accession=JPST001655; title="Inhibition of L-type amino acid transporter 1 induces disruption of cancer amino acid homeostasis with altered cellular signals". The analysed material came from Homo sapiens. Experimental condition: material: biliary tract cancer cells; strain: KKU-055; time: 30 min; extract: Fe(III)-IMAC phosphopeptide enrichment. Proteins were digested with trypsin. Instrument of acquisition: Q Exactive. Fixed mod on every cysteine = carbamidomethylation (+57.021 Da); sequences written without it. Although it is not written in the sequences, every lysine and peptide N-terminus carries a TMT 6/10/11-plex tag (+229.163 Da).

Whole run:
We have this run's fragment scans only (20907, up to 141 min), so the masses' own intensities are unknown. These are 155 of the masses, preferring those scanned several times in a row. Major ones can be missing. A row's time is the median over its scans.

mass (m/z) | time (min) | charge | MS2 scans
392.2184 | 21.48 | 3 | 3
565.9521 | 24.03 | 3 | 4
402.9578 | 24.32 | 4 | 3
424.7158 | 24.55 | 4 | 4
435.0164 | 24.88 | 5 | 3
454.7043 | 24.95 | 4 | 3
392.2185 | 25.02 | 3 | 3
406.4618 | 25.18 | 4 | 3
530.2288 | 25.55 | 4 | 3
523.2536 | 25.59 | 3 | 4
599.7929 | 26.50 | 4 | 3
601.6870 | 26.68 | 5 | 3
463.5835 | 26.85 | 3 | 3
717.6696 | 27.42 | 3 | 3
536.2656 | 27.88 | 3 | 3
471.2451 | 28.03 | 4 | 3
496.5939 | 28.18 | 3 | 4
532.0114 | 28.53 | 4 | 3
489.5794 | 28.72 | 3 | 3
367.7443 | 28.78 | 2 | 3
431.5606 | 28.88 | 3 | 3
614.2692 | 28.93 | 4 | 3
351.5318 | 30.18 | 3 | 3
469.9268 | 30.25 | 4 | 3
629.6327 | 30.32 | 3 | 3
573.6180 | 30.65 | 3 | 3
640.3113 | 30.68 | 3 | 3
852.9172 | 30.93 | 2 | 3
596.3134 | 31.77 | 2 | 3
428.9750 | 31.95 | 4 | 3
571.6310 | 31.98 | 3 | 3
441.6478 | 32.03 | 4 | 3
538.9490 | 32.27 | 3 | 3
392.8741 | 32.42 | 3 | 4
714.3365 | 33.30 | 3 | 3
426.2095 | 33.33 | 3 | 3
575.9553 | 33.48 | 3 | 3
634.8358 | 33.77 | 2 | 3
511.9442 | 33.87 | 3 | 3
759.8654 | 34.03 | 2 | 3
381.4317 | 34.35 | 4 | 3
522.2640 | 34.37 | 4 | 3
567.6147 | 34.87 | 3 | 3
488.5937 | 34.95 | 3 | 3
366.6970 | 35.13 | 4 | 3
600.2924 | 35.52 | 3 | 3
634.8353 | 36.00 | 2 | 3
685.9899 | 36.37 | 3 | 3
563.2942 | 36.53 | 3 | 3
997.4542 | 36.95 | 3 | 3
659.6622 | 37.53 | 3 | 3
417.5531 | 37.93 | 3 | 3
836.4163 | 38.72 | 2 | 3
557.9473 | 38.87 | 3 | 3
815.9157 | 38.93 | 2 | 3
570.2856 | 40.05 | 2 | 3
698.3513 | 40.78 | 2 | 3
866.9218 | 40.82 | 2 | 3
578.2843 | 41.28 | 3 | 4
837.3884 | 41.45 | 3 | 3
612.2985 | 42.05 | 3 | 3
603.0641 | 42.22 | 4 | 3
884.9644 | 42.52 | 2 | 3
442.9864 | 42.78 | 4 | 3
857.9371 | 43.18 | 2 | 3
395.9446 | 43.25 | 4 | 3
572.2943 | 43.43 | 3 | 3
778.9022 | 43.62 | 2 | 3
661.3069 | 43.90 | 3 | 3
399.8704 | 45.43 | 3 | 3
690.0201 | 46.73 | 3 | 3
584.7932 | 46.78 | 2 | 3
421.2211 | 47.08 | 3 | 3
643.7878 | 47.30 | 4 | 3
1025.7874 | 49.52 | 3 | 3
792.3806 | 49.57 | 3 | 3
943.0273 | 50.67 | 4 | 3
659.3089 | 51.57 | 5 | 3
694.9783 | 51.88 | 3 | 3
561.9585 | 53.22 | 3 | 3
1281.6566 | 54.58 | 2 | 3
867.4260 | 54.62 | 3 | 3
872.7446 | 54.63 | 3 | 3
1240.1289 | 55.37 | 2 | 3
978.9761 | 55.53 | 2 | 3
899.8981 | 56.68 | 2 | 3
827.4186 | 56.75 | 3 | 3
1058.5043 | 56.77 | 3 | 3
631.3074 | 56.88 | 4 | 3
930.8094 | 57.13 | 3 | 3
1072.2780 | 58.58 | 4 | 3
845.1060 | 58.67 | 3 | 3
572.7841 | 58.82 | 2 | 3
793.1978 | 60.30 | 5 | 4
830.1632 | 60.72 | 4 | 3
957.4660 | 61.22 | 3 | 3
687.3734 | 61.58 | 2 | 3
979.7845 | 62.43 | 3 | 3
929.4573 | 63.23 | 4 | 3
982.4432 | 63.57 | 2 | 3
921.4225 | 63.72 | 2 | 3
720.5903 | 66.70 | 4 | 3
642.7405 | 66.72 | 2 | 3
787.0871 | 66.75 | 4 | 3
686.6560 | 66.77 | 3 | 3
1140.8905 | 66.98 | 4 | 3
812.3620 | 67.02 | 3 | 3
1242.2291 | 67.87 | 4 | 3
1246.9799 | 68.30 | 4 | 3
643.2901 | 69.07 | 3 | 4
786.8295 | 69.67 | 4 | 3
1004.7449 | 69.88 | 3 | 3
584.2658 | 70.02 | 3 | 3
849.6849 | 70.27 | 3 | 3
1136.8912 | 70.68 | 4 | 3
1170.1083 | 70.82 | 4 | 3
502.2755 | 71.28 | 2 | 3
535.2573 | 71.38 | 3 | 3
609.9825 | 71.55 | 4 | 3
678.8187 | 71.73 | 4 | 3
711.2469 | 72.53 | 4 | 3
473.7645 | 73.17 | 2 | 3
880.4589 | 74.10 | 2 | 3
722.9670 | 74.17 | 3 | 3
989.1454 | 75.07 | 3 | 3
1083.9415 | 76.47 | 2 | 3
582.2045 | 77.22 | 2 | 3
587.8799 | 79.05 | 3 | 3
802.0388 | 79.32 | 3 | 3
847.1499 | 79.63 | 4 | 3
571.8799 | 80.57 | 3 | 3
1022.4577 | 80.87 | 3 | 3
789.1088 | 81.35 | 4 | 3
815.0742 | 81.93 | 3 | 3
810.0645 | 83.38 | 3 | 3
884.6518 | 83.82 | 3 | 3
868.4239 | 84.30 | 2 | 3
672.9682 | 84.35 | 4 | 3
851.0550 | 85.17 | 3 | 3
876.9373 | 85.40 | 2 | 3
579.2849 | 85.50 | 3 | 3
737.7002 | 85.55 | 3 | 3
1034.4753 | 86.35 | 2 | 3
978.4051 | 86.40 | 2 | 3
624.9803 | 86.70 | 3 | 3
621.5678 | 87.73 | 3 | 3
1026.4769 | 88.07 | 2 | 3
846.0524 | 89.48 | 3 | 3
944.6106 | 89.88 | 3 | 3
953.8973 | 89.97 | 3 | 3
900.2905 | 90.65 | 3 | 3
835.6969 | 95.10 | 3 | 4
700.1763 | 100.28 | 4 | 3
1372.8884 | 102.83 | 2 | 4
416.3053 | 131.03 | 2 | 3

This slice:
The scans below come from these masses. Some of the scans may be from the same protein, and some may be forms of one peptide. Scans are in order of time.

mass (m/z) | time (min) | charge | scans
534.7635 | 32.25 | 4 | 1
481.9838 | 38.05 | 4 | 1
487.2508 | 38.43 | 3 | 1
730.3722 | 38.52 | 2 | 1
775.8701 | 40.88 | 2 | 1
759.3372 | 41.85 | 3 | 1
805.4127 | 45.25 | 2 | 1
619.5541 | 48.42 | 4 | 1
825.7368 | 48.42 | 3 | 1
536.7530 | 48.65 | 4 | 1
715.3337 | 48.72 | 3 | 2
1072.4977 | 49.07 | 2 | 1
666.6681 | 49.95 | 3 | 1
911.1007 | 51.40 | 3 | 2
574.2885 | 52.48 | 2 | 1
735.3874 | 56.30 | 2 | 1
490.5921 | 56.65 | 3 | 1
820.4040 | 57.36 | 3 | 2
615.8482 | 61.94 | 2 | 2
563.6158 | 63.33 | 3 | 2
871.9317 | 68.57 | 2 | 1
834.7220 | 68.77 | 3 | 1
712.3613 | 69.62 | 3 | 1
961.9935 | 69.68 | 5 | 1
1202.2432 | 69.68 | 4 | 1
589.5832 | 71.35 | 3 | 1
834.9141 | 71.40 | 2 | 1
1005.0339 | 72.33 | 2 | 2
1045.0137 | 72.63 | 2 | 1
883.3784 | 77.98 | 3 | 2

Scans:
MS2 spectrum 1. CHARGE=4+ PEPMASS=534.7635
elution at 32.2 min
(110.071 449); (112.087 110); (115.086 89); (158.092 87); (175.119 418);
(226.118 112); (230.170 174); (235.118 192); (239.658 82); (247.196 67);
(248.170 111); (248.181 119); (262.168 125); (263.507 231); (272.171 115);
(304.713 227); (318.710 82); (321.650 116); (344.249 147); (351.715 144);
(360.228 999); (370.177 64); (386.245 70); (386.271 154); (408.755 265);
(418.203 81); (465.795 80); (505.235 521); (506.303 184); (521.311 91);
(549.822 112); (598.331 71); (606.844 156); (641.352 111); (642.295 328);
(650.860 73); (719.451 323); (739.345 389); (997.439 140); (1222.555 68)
Proposed peptide: RHLT[+79.9663]PPQGNSPHSNER
Confidence in the match: 99%
Close rivals: none close
Interpreted peaks: b4-H3PO4++ (360.228) | y4+ (505.235) | imm. H (110.071) | y1+ (175.119) | y6+ (739.345) | y5+ (642.295) | b4-H3PO4+ (719.451) | b5-H3PO4++ (408.755) | int(PH) (235.118) | b2-NH3+ (506.303) | cleaved tag (230.170) | b9-H3PO4++ (606.844) | b1+ (386.271) | y9+ (997.439) | b2++ (262.168) | y5++ (321.650) | b8-H3PO4++ (549.822) | int(PQ) (226.118) | imm. R-NH3 (112.087) | b7-H3PO4++ (521.311) | y1-NH3+ (158.092) | b3++ (318.710) | y3+ (418.203) | y11+ (1222.555) | y6++ (370.177)

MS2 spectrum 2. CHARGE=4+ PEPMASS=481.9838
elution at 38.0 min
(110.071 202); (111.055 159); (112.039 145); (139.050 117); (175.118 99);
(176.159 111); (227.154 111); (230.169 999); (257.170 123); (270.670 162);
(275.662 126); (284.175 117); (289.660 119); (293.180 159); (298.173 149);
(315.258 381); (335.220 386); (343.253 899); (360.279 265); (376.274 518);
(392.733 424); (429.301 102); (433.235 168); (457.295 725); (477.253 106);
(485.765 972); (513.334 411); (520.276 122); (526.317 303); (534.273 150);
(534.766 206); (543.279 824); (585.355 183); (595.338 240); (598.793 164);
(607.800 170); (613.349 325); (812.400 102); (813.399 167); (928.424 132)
Proposed peptide: LNS[+79.9663]SEN[+0.9840]GEDRHK
Confidence in the match: 90%
Close rivals: none close
Interpreted peaks: cleaved tag (230.169) | y6++ (485.765) | b1+ (343.253) | y7++ (543.279) | b2+ (457.295) | y1+ (376.274) | y4++ (392.733) | y2+ (513.334) | y3++ (335.220) | a1+ (315.258) | b4-H3PO4+ (613.349) | b3-H3PO4+ (526.317) | y7-NH3++ (534.766) | imm. H (110.071) | y8++ (607.800) | y8-H2O++ (598.793) | y7-H2O++ (534.273) | y2++ (257.170) | y6-NH3++ (477.253) | a2+ (429.301)

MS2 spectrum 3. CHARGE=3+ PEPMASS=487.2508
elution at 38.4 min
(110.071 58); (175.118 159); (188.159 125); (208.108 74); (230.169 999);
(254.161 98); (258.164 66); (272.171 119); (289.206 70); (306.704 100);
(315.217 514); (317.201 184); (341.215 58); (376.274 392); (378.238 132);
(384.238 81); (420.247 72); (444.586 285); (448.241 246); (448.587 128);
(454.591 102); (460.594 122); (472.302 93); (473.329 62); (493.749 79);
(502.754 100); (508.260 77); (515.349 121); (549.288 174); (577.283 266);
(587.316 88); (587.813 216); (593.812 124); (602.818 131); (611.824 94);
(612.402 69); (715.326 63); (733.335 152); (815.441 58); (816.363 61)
Proposed peptide: SMESS[+79.9663]PRK
Confidence in the match: 90%
Close rivals: SMES[+79.9663]SPRK [5%]
Localization is not certain.
Interpreted peaks for the first candidate: cleaved tag (230.169) | y3++ (315.217) | y1+ (376.274) | b3+ (577.283) | b2+ (448.241) | b1+ (317.201) | a3+ (549.288) | b5-H3PO4+ (733.335) | y2-NH3+ (515.349) | prec-H3PO4+++ (454.591) | y3-NH3++ (306.704) | int(PR) (254.161) | b7-H3PO4++ (493.749) | a2+ (420.247) | a1+ (289.206) | y3-NH3+ (612.402)

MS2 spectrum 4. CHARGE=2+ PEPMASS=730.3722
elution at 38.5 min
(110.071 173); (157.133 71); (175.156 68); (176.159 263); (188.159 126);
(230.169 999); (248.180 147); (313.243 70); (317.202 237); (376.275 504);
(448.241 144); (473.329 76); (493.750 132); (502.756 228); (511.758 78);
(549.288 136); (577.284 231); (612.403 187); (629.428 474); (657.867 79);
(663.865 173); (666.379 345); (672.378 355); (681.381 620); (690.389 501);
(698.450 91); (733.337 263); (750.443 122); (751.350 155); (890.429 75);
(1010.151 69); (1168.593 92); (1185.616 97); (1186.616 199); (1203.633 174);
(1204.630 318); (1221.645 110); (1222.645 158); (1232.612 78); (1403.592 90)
Same neutral mass as scan 3, at another charge and at about the same time. The peaks in common include scan 3's b1+, b2+, b3+ and y1+.
Proposed peptide: SMESS[+79.9663]PRK
Confidence in the match: 98%
Close rivals: none close
Interpreted peaks: cleaved tag (230.169) | prec-H3PO4++ (681.381) | y1+ (376.275) | y3+ (629.428) | b5-H3PO4+ (733.337) | b1+ (317.202) | b3+ (577.284) | y3-NH3+ (612.403) | b2+ (448.241) | a3+ (549.288) | b7-H3PO4++ (493.750) | y4-H3PO4+ (698.450)

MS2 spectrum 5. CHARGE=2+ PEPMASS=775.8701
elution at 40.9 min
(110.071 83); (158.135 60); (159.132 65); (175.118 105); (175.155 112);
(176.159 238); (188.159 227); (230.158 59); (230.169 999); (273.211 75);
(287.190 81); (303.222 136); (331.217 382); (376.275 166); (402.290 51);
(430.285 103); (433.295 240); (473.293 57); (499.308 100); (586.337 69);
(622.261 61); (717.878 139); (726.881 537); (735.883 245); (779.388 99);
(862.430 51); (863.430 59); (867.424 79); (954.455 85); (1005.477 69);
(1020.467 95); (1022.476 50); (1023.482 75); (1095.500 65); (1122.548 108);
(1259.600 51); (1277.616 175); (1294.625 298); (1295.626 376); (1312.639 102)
Proposed peptide: TVS[+79.9663]SSGCEGK with an M+1 precursor
Confidence in the match: 70%
Close rivals: TVSS[+79.9663]SGCEGK with an M+1 precursor [15%]; TVSSS[+79.9663]GCEGK with an M+1 precursor [10%]
Localization is not certain.
Interpreted peaks for the first candidate: cleaved tag (230.169) | b1+ (331.217) | y2+ (433.295) | y1+ (376.275) | a1+ (303.222) | b2+ (430.285) | b3-H3PO4+ (499.308) | y5+ (779.388) | y8-H3PO4+ iso1 (1023.482) | b4-H3PO4+ (586.337) | a2+ (402.290) | y8-H3PO4+ (1022.476)

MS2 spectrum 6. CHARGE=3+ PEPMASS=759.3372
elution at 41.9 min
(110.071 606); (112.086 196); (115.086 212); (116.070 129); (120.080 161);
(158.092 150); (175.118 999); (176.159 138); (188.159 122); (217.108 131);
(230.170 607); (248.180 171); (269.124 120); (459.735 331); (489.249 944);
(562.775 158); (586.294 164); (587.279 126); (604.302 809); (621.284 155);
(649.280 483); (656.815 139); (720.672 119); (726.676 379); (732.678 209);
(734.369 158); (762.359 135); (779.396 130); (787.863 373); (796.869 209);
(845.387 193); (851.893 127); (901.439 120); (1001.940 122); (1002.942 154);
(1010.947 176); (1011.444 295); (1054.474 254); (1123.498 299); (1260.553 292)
Proposed peptide: SGDCIRHS[+79.9663]STFDQTAER
Confidence in the match: 98%
Close rivals: none close
Interpreted peaks: y1+ (175.118) | b3+ (489.249) | y5+ (604.302) | cleaved tag (230.170) | imm. H (110.071) | b4+ (649.280) | prec-H3PO4+++ (726.676) | b12-H3PO4++ (787.863) | b6++ (459.735) | y10-H3PO4+ (1123.498) | y11-H3PO4+ (1260.553) | y9+ (1054.474) | imm. R-NH3 (112.086) | y14-H3PO4++ (845.387) | y5-H2O+ (586.294) | imm. F (120.080) | b8-H3PO4++ (562.775) | a5+ (734.369) | a4+ (621.284) | y1-NH3+ (158.092) | b10-H3PO4++ (656.815) | b5+ (762.359) | b13-H3PO4++ (851.893) | y5-NH3+ (587.279) | b6-NH3+ (901.439)

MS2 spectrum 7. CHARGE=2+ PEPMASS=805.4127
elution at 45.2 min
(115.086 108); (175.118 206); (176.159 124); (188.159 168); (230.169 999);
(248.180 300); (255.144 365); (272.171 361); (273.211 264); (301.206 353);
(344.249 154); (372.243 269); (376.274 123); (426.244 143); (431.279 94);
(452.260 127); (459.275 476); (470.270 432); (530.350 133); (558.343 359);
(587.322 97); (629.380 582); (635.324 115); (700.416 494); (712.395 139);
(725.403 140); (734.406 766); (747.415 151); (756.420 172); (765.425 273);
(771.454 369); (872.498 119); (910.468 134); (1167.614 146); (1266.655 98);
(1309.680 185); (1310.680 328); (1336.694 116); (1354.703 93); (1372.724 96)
Proposed peptide: AASVAAATTS[+79.9663]PTPR
Confidence in the match: 85%
Close rivals: AASVAAATT[+79.9663]SPTPR [10%]
Localization is not certain.
Interpreted peaks for the first candidate: cleaved tag (230.169) | b5+ (629.380) | b6+ (700.416) | b3+ (459.275) | y4+ (470.270) | b7+ (771.454) | y2-NH3+ (255.144) | y2+ (272.171) | b4+ (558.343) | b1+ (301.206) | b2+ (372.243) | a1+ (273.211) | y1+ (175.118) | prec-H3PO4++ (756.420) | a2+ (344.249) | a4+ (530.350) | y4-H2O+ (452.260) | b8+ (872.498) | a3+ (431.279)

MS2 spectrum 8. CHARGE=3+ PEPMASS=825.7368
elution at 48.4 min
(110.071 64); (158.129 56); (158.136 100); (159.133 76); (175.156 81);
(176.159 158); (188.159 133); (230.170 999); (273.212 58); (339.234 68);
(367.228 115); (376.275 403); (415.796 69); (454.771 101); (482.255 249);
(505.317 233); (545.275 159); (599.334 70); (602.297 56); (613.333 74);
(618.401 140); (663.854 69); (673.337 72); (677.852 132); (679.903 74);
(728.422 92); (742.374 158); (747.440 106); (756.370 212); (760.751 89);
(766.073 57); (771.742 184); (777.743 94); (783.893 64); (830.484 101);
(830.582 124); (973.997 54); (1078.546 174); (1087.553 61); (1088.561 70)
Proposed peptide: HDKS[+79.9663]STEEEM[+15.9949]EIEK
Confidence in the match: 90%
Close rivals: HDKSS[+79.9663]TEEEM[+15.9949]EIEK [5%]
Localization is not certain.
Interpreted peaks for the first candidate: cleaved tag (230.170) | y1+ (376.275) | b2+ (482.255) | y2+ (505.317) | b9-H3PO4++ (742.374) | y3+ (618.401) | b8-H3PO4++ (677.852) | b1+ (367.228) | y4+ (747.440) | y5-CH4SO+ (830.484) | b4-H3PO4++ (454.771) | b7-H3PO4++ (613.333) | y7-CH4SO+ (1088.561) | a1+ (339.234) | imm. H (110.071)

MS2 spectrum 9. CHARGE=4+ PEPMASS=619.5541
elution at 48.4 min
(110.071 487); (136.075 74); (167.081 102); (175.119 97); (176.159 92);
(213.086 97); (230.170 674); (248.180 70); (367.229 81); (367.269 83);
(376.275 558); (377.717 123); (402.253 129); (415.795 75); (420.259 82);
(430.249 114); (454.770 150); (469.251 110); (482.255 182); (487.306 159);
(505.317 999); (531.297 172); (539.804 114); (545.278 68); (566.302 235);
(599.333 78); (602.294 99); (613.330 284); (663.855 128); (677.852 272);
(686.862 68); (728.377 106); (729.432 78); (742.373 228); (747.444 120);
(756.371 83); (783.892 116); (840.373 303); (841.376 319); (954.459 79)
Same neutral mass as scan 8, in a different charge state and at about the same time. Shared peaks include that scan's b1+, b2+, y1+, y2+ and y4+.
Proposed peptide: HDKS[+79.9663]STEEEM[+15.9949]EIEK
Confidence in the match: 80%
Close rivals: HDKSS[+79.9663]TEEEM[+15.9949]EIEK [10%]; HDKSST[+79.9663]EEEM[+15.9949]EIEK [5%]
Localization is not certain.
Interpreted peaks for the first candidate: y2+ (505.317) | cleaved tag (230.170) | y1+ (376.275) | imm. H (110.071) | b7-H3PO4++ (613.330) | b8-H3PO4++ (677.852) | b9-H3PO4++ (742.373) | b2+ (482.255) | y2-H2O+ (487.306) | b4-H3PO4++ (454.770) | y4+ (747.444) | b3++ (420.259) | b1+ (367.229) | y4-H2O+ (729.432)

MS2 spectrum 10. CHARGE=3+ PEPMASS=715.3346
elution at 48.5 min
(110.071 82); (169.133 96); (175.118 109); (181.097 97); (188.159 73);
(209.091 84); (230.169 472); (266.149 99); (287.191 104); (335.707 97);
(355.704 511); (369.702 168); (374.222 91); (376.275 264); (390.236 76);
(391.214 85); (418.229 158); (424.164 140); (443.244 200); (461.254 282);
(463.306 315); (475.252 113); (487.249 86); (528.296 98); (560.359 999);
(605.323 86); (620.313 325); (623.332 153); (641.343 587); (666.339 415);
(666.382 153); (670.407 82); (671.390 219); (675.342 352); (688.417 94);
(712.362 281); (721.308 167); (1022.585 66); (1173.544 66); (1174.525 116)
Proposed peptide: GSSPT[+79.9663]PPCS[+79.9663]PVQPSK
Confidence in the match: 80%
Close rivals: GSS[+79.9663]PTPPCS[+79.9663]PVQPSK [15%]
Localization is not certain.
Interpreted peaks for the first candidate: y3+ (560.359) | b5-H3PO4+ (641.343) | cleaved tag (230.169) | y2+ (463.306) | b3+ (461.254) | y1+ (376.275) | y4-NH3+ (671.390) | b3-H2O+ (443.244) | b5-H2O+ (721.308) | b1+ (287.191) | y4-H2O++ (335.707) | y4+ (688.417) | b2+ (374.222) | y4-H2O+ (670.407)

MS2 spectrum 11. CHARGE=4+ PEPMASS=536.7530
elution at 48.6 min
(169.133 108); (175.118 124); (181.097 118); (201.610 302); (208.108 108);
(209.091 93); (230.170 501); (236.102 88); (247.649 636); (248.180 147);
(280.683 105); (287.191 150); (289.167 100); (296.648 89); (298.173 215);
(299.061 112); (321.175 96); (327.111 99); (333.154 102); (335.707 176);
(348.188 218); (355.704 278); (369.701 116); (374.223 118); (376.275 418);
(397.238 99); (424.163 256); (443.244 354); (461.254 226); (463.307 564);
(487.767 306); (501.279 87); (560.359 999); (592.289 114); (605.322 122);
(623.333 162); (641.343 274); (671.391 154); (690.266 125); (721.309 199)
Proposed peptide: GSSPT[+79.9663]PPCS[+79.9663]PVQPSK
Confidence in the match: 55%
Close rivals: GSS[+79.9663]PTPPCS[+79.9663]PVQPSK [45%]
Localization is not certain.
Interpreted peaks for the first candidate: y3+ (560.359) | y2+ (463.307) | cleaved tag (230.170) | y1+ (376.275) | b3-H2O+ (443.244) | b5-H3PO4+ (641.343) | b3+ (461.254) | b5-H2O+ (721.309) | y4-H2O++ (335.707) | y4-NH3+ (671.391) | b1+ (287.191) | b2+ (374.223) | y3++ (280.683)

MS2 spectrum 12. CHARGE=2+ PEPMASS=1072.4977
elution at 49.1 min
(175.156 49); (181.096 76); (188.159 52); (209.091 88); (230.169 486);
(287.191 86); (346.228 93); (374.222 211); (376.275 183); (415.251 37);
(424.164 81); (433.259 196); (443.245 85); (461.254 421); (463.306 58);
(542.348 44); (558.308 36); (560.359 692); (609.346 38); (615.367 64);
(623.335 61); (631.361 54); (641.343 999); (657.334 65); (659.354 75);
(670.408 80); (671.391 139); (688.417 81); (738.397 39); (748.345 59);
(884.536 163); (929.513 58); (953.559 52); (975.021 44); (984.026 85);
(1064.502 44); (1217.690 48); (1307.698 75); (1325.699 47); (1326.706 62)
Proposed peptide: GSSPT[+79.9663]PPCS[+79.9663]PVQPSK
Confidence in the match: 99%
Close rivals: none close
Interpreted peaks: b5-H3PO4+ (641.343) | y3+ (560.359) | cleaved tag (230.169) | b3+ (461.254) | b2+ (374.222) | a3+ (433.259) | y1+ (376.275) | y6+ (884.536) | y4-NH3+ (671.391) | a2+ (346.228) | b1+ (287.191) | b3-H2O+ (443.245) | y4+ (688.417) | y4-H2O+ (670.408) | y10-H3PO4+ (1307.698) | y2+ (463.306) | y7-H3PO4+ (953.559) | y3-H2O+ (542.348) | b6-H3PO4+ (738.397) | b4+ (558.308)

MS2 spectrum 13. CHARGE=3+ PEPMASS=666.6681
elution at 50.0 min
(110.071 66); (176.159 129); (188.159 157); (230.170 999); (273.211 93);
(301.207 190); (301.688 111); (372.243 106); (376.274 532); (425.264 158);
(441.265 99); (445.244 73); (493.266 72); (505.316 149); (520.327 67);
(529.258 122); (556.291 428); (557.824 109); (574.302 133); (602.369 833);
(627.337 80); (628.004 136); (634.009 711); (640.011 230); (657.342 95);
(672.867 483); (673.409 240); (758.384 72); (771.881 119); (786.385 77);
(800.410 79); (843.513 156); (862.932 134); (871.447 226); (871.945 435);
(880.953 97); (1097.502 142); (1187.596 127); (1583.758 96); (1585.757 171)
Proposed peptide: AAS[+79.9663]DTERDGLAPEK
Confidence in the match: 85%
Close rivals: AASDT[+79.9663]ERDGLAPEK [10%]
Localization is not certain.
Interpreted peaks for the first candidate: cleaved tag (230.170) | y3+ (602.369) | prec-H3PO4+++ (634.009) | y1+ (376.274) | y10++ (672.867) | b4-H3PO4+ (556.291) | y4+ (673.409) | b1+ (301.207) | y6+ (843.513) | y2+ (505.316) | b8-H3PO4++ (529.258) | y3++ (301.688) | y8++ (557.824) | b2+ (372.243) | b3-H3PO4+ (441.265) | b5-H3PO4+ (657.342) | a1+ (273.211) | y13-H3PO4++ (800.410) | b6-H3PO4+ (786.385)

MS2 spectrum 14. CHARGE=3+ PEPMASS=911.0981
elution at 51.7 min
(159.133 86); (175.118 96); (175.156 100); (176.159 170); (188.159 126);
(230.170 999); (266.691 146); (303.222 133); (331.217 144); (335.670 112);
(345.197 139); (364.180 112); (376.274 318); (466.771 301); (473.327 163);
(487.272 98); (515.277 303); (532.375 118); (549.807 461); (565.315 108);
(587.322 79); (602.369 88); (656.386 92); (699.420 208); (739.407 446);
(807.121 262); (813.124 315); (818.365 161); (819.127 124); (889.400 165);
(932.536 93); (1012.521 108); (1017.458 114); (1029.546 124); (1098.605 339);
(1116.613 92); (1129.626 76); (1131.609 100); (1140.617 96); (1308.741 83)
Proposed peptide: QENCGAQQVPAGPGTST[+79.9663]PPSSPVR
Confidence in the match: 60%
Close rivals: QENCGAQQVPAGPGTS[+79.9663]TPPSSPVR [15%]; QENCGAQQVPAGPGT[+79.9663]STPPSSPVR [10%]
Localization is not certain.
Interpreted peaks for the first candidate: cleaved tag (230.170) | y7+ (739.407) | b6+ (889.400) | b5+ (818.365) | b7+ (1017.458) | b2+ (487.272) | y1+ (175.118)

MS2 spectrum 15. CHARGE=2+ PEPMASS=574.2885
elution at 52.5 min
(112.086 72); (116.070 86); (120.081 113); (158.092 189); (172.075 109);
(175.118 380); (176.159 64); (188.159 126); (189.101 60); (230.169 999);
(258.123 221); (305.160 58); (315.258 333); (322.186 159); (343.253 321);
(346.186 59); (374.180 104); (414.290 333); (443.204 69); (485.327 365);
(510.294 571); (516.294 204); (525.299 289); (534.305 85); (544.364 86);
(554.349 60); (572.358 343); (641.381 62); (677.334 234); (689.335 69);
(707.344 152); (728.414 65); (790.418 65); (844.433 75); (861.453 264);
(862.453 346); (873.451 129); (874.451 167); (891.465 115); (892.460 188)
Proposed peptide: IAASSS[+79.9663]FR
Confidence in the match: 60%
Close rivals: IAASS[+79.9663]SFR [30%]; IAAS[+79.9663]SSFR [10%]
Localization is not certain.
Interpreted peaks for the first candidate: cleaved tag (230.169) | y1+ (175.118) | b3+ (485.327) | b4+ (572.358) | a1+ (315.258) | b2+ (414.290) | b1+ (343.253) | prec-H3PO4++ (525.299) | y1-NH3+ (158.092) | y2+ (322.186) | y7-H3PO4+ (707.344) | imm. F (120.081) | a4+ (544.364) | imm. R-NH3 (112.086) | b6-H3PO4+ (728.414) | b5-H2O+ (641.381) | b4-H2O+ (554.349) | y2-NH3+ (305.160)

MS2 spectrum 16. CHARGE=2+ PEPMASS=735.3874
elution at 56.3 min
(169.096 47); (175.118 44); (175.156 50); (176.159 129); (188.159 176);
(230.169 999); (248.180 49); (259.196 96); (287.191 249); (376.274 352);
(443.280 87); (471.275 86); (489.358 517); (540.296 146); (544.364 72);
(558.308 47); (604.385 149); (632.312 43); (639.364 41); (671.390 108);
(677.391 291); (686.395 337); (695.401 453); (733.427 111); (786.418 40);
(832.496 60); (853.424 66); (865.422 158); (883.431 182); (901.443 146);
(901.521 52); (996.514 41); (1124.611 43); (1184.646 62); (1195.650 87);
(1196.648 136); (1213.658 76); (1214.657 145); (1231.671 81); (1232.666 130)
Proposed peptide: GPSS[+79.9663]VEDIK
Confidence in the match: 99%
Close rivals: none close
Interpreted peaks: cleaved tag (230.169) | y2+ (489.358) | y1+ (376.274) | prec-H3PO4++ (686.395) | b1+ (287.191) | b7-H3PO4+ (883.431) | y3+ (604.385) | b4-H3PO4+ (540.296) | y4+ (733.427) | a1+ (259.196) | a3+ (443.280) | b3+ (471.275) | y5+ (832.496) | y6-H3PO4+ (901.521) | b5-H3PO4+ (639.364) | b8-H3PO4+ (996.514)

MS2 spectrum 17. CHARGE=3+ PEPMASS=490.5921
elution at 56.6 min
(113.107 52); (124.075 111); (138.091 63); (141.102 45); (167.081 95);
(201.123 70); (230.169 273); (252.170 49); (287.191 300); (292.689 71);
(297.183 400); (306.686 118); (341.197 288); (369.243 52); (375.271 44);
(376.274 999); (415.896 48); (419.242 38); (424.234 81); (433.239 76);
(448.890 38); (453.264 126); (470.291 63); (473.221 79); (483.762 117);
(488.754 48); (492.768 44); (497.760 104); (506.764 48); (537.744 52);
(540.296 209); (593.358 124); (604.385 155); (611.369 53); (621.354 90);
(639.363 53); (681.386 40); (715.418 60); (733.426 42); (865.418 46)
Same neutral mass as scan 16, at another charge and at about the same time. A modification may sit on another residue here, which would move the fragments between the two sites. Recurring here: scan 16's b1+, y1+, y3+ and y4+.
Proposed peptide: GPS[+79.9663]SVEDIK
Confidence in the match: 80%
Close rivals: GPSS[+79.9663]VEDIK [15%]
Localization is not certain.
Interpreted peaks for the first candidate: y1+ (376.274) | b1+ (287.191) | cleaved tag (230.169) | b4-H3PO4+ (540.296) | y3+ (604.385) | b3-H3PO4+ (453.264) | y4-H2O+ (715.418) | b5-H3PO4+ (639.363) | y4+ (733.426)

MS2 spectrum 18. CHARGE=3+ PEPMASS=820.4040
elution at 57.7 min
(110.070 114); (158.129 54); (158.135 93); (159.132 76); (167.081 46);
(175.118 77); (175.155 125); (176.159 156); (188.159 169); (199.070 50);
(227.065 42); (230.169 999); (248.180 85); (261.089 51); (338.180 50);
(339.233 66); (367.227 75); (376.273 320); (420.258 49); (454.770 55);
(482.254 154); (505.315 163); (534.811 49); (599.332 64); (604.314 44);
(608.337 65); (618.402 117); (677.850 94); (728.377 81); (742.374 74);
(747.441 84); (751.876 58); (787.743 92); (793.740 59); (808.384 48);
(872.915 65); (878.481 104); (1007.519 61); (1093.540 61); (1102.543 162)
Compared with scan 8, the neutral mass is about 16.00 Da lighter. The peaks in common include that scan's b1+, b2+, y1+, y2+, y3+ and y4+.
Proposed peptide: HDKS[+79.9663]STEEEMEIEK
Confidence in the match: 85%
Close rivals: HDKSS[+79.9663]TEEEMEIEK [10%]
Localization is not certain.
Interpreted peaks for the first candidate: cleaved tag (230.169) | y1+ (376.273) | y2+ (505.315) | b2+ (482.254) | y3+ (618.402) | imm. H (110.070) | y5+ (878.481) | b8-H3PO4++ (677.850) | prec-H3PO4+++ (787.743) | y4+ (747.441) | b1+ (367.227) | b9-H3PO4++ (742.374) | a1+ (339.233) | b5+ (1093.540) | y6+ (1007.519) | b4-H3PO4++ (454.770) | b3++ (420.258)

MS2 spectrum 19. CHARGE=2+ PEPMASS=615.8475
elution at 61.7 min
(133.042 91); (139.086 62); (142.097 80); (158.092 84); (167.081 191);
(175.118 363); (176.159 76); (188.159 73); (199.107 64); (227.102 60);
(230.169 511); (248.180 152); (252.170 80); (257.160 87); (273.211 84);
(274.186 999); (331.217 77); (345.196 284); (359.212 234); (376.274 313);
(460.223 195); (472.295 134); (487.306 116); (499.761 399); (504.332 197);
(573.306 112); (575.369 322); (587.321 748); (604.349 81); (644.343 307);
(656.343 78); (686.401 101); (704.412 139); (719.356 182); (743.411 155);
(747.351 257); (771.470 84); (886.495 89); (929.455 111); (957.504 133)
Proposed peptide: DRRGQDVR
Confidence in the match: 50%
Close rivals: something unlisted [50%]
Interpreted peaks: y2+ (274.186) | cleaved tag (230.169) | y1+ (175.118) | b1+ (345.196) | b6+ (957.504) | y7+ (886.495) | y2-NH3+ (257.160) | y1-NH3+ (158.092)

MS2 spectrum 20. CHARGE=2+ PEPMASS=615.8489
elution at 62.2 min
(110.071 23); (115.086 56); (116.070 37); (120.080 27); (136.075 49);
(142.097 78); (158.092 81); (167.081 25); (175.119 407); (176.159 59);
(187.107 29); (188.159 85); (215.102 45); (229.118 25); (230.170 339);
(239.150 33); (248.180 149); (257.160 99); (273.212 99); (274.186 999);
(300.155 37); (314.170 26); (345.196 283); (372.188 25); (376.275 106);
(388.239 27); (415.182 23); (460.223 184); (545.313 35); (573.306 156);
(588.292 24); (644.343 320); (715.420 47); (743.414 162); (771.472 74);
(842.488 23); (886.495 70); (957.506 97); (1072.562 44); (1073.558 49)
Proposed peptide: DRRGQDVR
Confidence in the match: 70%
Close rivals: something unlisted [30%]
Interpreted peaks: y2+ (274.186) | y1+ (175.119) | cleaved tag (230.170) | b1+ (345.196) | y2-NH3+ (257.160) | b6+ (957.506) | y1-NH3+ (158.092) | y7+ (886.495) | int(DV) (215.102) | int(DV-CO) (187.107) | y3-NH3+ (372.188)

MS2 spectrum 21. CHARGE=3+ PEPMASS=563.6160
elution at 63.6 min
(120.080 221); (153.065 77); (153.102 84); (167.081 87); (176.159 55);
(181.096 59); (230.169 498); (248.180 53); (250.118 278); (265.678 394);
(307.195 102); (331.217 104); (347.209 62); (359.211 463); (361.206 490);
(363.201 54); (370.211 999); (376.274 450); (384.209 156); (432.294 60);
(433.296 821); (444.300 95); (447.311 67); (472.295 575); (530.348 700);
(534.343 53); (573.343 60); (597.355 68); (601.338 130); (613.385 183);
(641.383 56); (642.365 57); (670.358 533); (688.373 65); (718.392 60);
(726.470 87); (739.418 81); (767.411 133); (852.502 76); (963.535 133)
Proposed peptide: ELES[+79.9663]PLT[+79.9663]PGK
Confidence in the match: 99%
Close rivals: none close
Interpreted peaks: y2+ (433.296) | y3+ (530.348) | b2+ (472.295) | b4-H3PO4+ (670.358) | cleaved tag (230.169) | b1+ (359.211) | y1+ (376.274) | y3++ (265.678) | y4-H3PO4+ (613.385) | b5-H3PO4+ (767.411) | b3+ (601.338) | a1+ (331.217) | y4-H3PO4++ (307.195) | a2+ (444.300) | y5-H3PO4+ (726.470) | a3+ (573.343)

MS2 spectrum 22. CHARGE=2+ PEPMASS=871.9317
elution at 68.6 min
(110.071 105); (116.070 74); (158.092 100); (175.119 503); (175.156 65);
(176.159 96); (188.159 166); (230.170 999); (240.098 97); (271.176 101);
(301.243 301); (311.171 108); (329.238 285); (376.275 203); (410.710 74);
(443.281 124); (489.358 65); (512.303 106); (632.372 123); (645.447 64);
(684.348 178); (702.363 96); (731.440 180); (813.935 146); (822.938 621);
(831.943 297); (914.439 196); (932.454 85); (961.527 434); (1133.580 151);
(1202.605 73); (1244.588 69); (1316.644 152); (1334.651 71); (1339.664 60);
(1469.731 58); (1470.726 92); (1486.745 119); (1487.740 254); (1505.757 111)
Proposed peptide: VNS[+79.9663]GDTEVGSSLLR
Confidence in the match: 99%
Close rivals: none close
Interpreted peaks: cleaved tag (230.170) | prec-H3PO4++ (822.938) | y1+ (175.119) | y9+ (961.527) | a1+ (301.243) | b1+ (329.238) | b7-H3PO4+ (914.439) | y7+ (731.440) | b5-H3PO4+ (684.348) | y13-H3PO4+ (1316.644) | y11+ (1133.580) | b2+ (443.281) | y6+ (632.372) | b3-H3PO4+ (512.303) | y2-NH3+ (271.176) | y1-NH3+ (158.092) | y12-H3PO4+ (1202.605) | b11-H3PO4+ (1244.588)

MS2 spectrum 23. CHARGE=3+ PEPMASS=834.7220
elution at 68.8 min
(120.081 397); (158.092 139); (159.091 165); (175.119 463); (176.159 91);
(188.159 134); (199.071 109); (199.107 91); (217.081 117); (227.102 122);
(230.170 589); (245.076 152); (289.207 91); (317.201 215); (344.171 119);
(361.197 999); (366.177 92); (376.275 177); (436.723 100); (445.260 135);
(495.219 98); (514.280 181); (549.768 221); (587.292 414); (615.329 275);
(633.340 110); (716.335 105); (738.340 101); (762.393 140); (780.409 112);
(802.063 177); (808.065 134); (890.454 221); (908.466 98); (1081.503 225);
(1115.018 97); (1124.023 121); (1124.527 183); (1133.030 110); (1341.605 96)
Proposed peptide: SQSTFQLS[+79.9663]SEPEREPEWR
Confidence in the match: 60%
Close rivals: SQSTFQLSS[+79.9663]EPEREPEWR [35%]
Localization is not certain.
Interpreted peaks for the first candidate: y2+ (361.197) | cleaved tag (230.170) | y1+ (175.119) | y4+ (587.292) | imm. F (120.081) | b4-H2O+ (615.329) | y8-NH3+ (1081.503) | b6-H2O+ (890.454) | y8++ (549.768) | b1+ (317.201) | b3-H2O+ (514.280) | prec-H3PO4+++ (802.063) | imm. W (159.091) | b5-H2O+ (762.393) | y1-NH3+ (158.092) | b2+ (445.260) | int(EP) (227.102) | y2-NH3+ (344.171) | int(SE) (217.081) | b5+ (780.409) | b4+ (633.340) | int(SE-H2O) (199.071) | y5+ (716.335) | int(PEREPE) (738.340) | y6++ (436.723) | b6+ (908.466) | a1+ (289.207) | int(EP-CO) (199.107)

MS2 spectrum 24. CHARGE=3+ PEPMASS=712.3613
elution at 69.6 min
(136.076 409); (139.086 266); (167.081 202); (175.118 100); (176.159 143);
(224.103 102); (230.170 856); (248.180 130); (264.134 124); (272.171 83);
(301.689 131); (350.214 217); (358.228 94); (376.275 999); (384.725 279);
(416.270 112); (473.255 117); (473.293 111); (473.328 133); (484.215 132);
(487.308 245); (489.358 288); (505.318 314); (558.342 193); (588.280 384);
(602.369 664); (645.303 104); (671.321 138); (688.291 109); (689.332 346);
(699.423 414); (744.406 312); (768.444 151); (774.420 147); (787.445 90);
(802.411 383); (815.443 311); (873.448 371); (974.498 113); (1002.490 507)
Proposed peptide: QDDTLAELPGS[+79.9663]PPEK
Confidence in the match: 99%
Close rivals: none close
Interpreted peaks: y1+ (376.275) | cleaved tag (230.170) | y3+ (602.369) | b7+ (1002.490) | y4+ (699.423) | b3+ (588.280) | b5+ (802.411) | b6+ (873.448) | b4+ (689.332) | y2+ (505.318) | y5-H3PO4++ (384.725) | y2-H2O+ (487.308) | y4++ (350.214) | y5-H3PO4+ (768.444) | a5+ (774.420) | b4-H2O+ (671.321) | y3++ (301.689) | b2+ (473.255) | a7+ (974.498) | b1+ (358.228)

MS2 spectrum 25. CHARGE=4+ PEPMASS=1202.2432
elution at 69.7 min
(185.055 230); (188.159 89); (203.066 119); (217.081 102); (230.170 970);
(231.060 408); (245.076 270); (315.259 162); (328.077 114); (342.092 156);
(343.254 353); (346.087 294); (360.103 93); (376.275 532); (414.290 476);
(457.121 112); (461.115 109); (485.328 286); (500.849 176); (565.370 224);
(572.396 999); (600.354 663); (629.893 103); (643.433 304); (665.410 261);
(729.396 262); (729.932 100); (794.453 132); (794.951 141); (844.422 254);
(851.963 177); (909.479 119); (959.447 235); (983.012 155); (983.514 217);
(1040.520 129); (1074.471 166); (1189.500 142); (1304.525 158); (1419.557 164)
Proposed peptide: LAADEDDDDDDEEDDDEDDDDDDFDDEEAEEKAPVK
Confidence in the match: 99%
Close rivals: none close
Interpreted peaks: y3+ (572.396) | cleaved tag (230.170) | b4+ (600.354) | y1+ (376.275) | b2+ (414.290) | int(DD) (231.060) | b1+ (343.254) | y4+ (643.433) | int(DDD) (346.087) | b3+ (485.328) | int(DE) (245.076) | b5+ (729.396) | y8++ (665.410) | b6+ (844.422) | b7+ (959.447) | y6++ (565.370) | y13++ iso1 (983.514) | y11++ (851.963) | y5++ (500.849) | b8+ (1074.471) | b11+ (1419.557) | a1+ (315.259) | b10+ (1304.525) | int(DED-H2O) (342.092) | y13++ (983.012) | b9+ (1189.500) | y10++ iso1 (794.951) | y10++ (794.453) | y14++ (1040.520) | int(DD-CO) (203.066) | y12++ (909.479) | int(DDDD) (461.115) | y7++ (629.893) | int(DE-CO) (217.081) | y9++ (729.932) | int(DED) (360.103)

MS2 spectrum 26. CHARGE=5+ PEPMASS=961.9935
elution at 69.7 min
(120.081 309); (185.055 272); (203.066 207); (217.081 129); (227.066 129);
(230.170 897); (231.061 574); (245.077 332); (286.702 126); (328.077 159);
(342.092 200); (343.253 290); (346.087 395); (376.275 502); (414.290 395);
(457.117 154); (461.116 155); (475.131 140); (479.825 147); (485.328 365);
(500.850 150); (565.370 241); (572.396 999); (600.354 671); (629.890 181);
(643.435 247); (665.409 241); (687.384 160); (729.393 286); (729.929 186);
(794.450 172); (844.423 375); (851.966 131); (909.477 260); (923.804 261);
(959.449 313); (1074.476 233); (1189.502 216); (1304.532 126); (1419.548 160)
The same neutral mass as scan 25, at another charge and at about the same time. Recurring here: scan 25's y5++, y6++, y7++, y8++, y9++, y10++, y11++ and y12++.
Proposed peptide: LAADEDDDDDDEEDDDEDDDDDDFDDEEAEEKAPVK
Confidence in the match: 99%
Close rivals: none close
Interpreted peaks: y3+ (572.396) | cleaved tag (230.170) | b4+ (600.354) | int(DD) (231.061) | y1+ (376.275) | int(DDD) (346.087) | b2+ (414.290) | b6+ (844.423) | b3+ (485.328) | int(DE) (245.077) | b7+ (959.449) | imm. F (120.081) | b1+ (343.253) | b5+ (729.393) | y12++ (909.477) | y4+ (643.435) | y6++ (565.370) | y8++ (665.409) | b8+ (1074.476) | b9+ (1189.502) | int(DD-CO) (203.066) | y9++ (729.929) | y7++ (629.890) | y10++ (794.450) | int(AEEK) (687.384) | b11+ (1419.548) | int(DDDD) (461.116) | y5++ (500.850) | int(DEDD) (475.131) | y11++ (851.966) | int(DE-CO) (217.081) | int(DE-H2O) (227.066) | y3++ (286.702) | b10+ (1304.532)

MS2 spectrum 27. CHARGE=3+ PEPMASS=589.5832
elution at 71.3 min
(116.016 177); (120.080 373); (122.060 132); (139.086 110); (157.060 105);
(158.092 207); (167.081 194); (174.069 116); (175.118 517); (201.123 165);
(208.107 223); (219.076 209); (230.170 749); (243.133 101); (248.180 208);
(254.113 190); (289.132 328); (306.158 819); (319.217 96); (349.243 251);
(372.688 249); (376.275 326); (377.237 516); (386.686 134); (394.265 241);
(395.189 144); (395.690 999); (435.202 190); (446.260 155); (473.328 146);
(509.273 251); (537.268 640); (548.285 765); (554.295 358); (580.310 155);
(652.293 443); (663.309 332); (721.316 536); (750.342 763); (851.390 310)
Proposed peptide: FCDS[+79.9663]PTSDLEMR
Confidence in the match: 99%
Close rivals: none close
Interpreted peaks: y2+ (306.158) | y4+ (548.285) | y6+ (750.342) | cleaved tag (230.170) | b2+ (537.268) | b4-H3PO4+ (721.316) | y1+ (175.118) | b1+ (377.237) | b3+ (652.293) | imm. F (120.080) | y5+ (663.309) | y2-NH3+ (289.132) | y7+ (851.390) | a1+ (349.243) | a2+ (509.273) | y1-NH3+ (158.092) | y3+ (435.202) | int(LE) (243.133)

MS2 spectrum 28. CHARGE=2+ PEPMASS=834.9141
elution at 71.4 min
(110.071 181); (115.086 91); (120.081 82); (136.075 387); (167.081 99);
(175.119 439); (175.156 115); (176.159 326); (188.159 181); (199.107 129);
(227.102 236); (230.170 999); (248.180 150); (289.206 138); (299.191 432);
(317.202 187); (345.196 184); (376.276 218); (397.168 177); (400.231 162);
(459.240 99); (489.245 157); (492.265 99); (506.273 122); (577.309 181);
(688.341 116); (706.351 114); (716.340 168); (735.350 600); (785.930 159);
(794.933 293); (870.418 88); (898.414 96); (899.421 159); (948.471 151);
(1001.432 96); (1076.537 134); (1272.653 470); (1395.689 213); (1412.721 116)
Proposed peptide: S[+79.9663]PVQLEEAPFSR
Confidence in the match: 99%
Close rivals: none close
Interpreted peaks: cleaved tag (230.170) | y11+ (1272.653) | y1+ (175.119) | y5+ (577.309) | b1+ (397.168) | prec-H3PO4++ (785.930) | y4-NH3+ (489.245) | y8+ (948.471) | y9+ (1076.537) | y4+ (506.273) | y6-H2O+ (688.341) | y6+ (706.351) | imm. F (120.081)

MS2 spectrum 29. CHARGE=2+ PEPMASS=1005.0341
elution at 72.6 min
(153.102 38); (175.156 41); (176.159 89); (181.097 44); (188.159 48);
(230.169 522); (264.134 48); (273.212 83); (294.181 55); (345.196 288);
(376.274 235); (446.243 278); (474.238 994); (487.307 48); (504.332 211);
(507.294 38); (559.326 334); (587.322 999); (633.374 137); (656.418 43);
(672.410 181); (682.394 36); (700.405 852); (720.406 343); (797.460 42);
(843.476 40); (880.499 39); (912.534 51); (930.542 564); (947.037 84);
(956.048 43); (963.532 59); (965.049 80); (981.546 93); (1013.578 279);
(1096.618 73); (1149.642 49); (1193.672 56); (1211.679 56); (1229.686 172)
Proposed peptide: DEILPTT[+79.9663]PISEQK
Confidence in the match: 99%
Close rivals: none close
Interpreted peaks: b3+ (587.322) | b2+ (474.238) | b4+ (700.405) | y6+ (930.542) | cleaved tag (230.169) | y4+ (720.406) | a3+ (559.326) | b1+ (345.196) | y7-H3PO4+ (1013.578) | a2+ (446.243) | y1+ (376.274) | y2+ (504.332) | a4+ (672.410) | y3+ (633.374) | b7-H3PO4+ (981.546) | y9-H3PO4+ (1211.679) | y6-H2O+ (912.534) | y2-NH3+ (487.307) | prec-H3PO4++ (956.048) | b5+ (797.460) | b6-H2O+ (880.499) | y7-H3PO4++ (507.294) | b4-H2O+ (682.394)

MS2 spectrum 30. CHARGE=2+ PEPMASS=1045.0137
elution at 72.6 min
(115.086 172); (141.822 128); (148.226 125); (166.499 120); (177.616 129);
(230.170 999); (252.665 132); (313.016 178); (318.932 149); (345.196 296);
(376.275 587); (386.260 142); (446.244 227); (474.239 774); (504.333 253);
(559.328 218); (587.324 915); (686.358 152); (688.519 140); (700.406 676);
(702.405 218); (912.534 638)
Relative to scan 29, this peptide measures about 79.96 Da heavier. Recurring here: scan 29's b1+, b2+, b3+, b4+, y1+ and y2+.
Proposed peptide: DEILPTT[+79.9663]PIS[+79.9663]EQK
Confidence in the match: 80%
Close rivals: DEILPT[+79.9663]TPIS[+79.9663]EQK [20%]
Localization is not certain.
Interpreted peaks for the first candidate: cleaved tag (230.170) | b3+ (587.324) | b2+ (474.239) | b4+ (700.406) | y6-H3PO4+ (912.534) | y1+ (376.275) | b1+ (345.196) | y2+ (504.333) | a2+ (446.244) | a3+ (559.328)

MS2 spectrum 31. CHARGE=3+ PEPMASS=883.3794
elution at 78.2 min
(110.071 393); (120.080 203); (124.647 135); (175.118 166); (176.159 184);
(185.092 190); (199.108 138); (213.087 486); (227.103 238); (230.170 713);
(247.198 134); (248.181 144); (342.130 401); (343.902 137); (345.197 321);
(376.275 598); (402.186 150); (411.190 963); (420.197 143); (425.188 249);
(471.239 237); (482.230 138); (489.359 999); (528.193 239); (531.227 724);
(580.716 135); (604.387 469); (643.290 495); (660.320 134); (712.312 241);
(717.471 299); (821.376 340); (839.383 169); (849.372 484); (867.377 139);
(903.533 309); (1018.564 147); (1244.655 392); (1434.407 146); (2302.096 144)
Proposed peptide: DGS[+79.9663]GDS[+79.9663]HPDFPEDADIDLK
Confidence in the match: 99%
Close rivals: none close
Interpreted peaks: y2+ (489.359) | cleaved tag (230.170) | y1+ (376.275) | b5-H3PO4+ (643.290) | y3+ (604.387) | int(PED) (342.130) | imm. H (110.071) | y9+ (1244.655) | b1+ (345.197) | y6+ (903.533) | y4+ (717.471) | int(PEDAD) (528.193) | b3-H3PO4+ (471.239) | imm. F (120.080) | y7+ (1018.564)

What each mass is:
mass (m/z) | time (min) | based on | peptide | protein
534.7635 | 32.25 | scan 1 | RHLT[+79.9663]PPQGNSPHSNER | SHROOM3
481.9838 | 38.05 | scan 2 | LNS[+79.9663]SEN[+0.9840]GEDRHK | RSRC2
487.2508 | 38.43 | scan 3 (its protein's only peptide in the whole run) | SMESS[+79.9663]PRK (site uncertain) | KNOP1 (rests on one peptide)
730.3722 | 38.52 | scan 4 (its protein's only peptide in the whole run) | SMESS[+79.9663]PRK | KNOP1 (rests on one peptide)
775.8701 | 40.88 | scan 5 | TVS[+79.9663]SSGCEGK with an M+1 precursor (site uncertain) | SHROOM3
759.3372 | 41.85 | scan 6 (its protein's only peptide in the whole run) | SGDCIRHS[+79.9663]STFDQTAER | TSC22D2 (rests on one peptide)
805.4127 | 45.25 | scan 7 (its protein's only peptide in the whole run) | AASVAAATTS[+79.9663]PTPR (site uncertain) | ZNF652 (rests on one peptide)
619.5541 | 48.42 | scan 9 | HDKS[+79.9663]STEEEM[+15.9949]EIEK (site uncertain) | GOLGB1
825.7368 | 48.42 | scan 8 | HDKS[+79.9663]STEEEM[+15.9949]EIEK (site uncertain) | GOLGB1
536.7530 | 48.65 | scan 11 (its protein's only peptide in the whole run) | GSSPT[+79.9663]PPCS[+79.9663]PVQPSK (site uncertain) | STAU2 (rests on one peptide)
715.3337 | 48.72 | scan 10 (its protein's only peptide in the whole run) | GSSPT[+79.9663]PPCS[+79.9663]PVQPSK (site uncertain) | STAU2 (rests on one peptide)
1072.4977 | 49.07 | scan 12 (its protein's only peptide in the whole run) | GSSPT[+79.9663]PPCS[+79.9663]PVQPSK | STAU2 (rests on one peptide)
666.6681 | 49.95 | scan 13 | AAS[+79.9663]DTERDGLAPEK (site uncertain) | RSRC2
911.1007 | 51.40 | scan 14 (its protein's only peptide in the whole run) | QENCGAQQVPAGPGTST[+79.9663]PPSSPVR (site uncertain) | DUS3L (rests on one peptide)
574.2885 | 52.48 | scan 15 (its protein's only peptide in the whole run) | IAASSS[+79.9663]FR (site uncertain) | SH3GL1 (rests on one peptide)
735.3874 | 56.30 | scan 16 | GPSS[+79.9663]VEDIK | NPM1
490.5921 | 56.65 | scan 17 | GPS[+79.9663]SVEDIK (site uncertain) | NPM1
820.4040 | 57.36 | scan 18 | HDKS[+79.9663]STEEEMEIEK (site uncertain) | GOLGB1
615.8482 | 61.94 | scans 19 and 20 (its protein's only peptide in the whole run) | DRRGQDVR (uncertain) | MDP1, if the peptide is right (rests on one peptide)
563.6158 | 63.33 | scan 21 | ELES[+79.9663]PLT[+79.9663]PGK | ZNF609
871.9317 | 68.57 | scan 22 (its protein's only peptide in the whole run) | VNS[+79.9663]GDTEVGSSLLR | MYCBP2 (rests on one peptide)
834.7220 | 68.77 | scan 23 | SQSTFQLS[+79.9663]SEPEREPEWR (site uncertain) | SHROOM3
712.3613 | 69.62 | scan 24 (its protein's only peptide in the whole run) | QDDTLAELPGS[+79.9663]PPEK | RTN3 (rests on one peptide)
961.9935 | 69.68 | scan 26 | LAADEDDDDDDEEDDDEDDDDDDFDDEEAEEKAPVK | NPM1
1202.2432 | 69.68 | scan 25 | LAADEDDDDDDEEDDDEDDDDDDFDDEEAEEKAPVK | NPM1
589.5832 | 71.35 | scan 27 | FCDS[+79.9663]PTSDLEMR | ZNF609
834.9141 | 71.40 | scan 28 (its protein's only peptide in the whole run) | S[+79.9663]PVQLEEAPFSR | PPP1R12C (rests on one peptide)
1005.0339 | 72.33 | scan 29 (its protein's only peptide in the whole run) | DEILPTT[+79.9663]PISEQK | RPS3 (rests on one peptide)
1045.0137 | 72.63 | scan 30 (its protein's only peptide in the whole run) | DEILPTT[+79.9663]PIS[+79.9663]EQK (site uncertain) | RPS3 (rests on one peptide)
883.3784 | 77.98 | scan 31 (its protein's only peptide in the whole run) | DGS[+79.9663]GDS[+79.9663]HPDFPEDADIDLK | PPID (rests on one peptide)

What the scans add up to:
- Scans 1, 5 and 23: 3 peptides of Protein Shroom3 (SHROOM3, Q8TF72). These scans cover residues 573-588, 888-905 and 1723-1732 of its 1996 residues.
- Scans 2 and 13: 2 peptides of Arginine/serine-rich coiled-coil protein 2 (RSRC2, Q7L4I2). These scans cover residues 2-15 and 102-113 of its 434 residues.
- Scans 16, 17, 25 and 26: 2 peptides of Nucleophosmin (NPM1, P06748). These scans cover residues 158-193 and 240-248 of its 294 residues.
- Scans 21 and 27: 2 peptides of Zinc finger protein 609 (ZNF609, O15014). These scans cover residues 355-366 and 740-749 of its 1411 residues.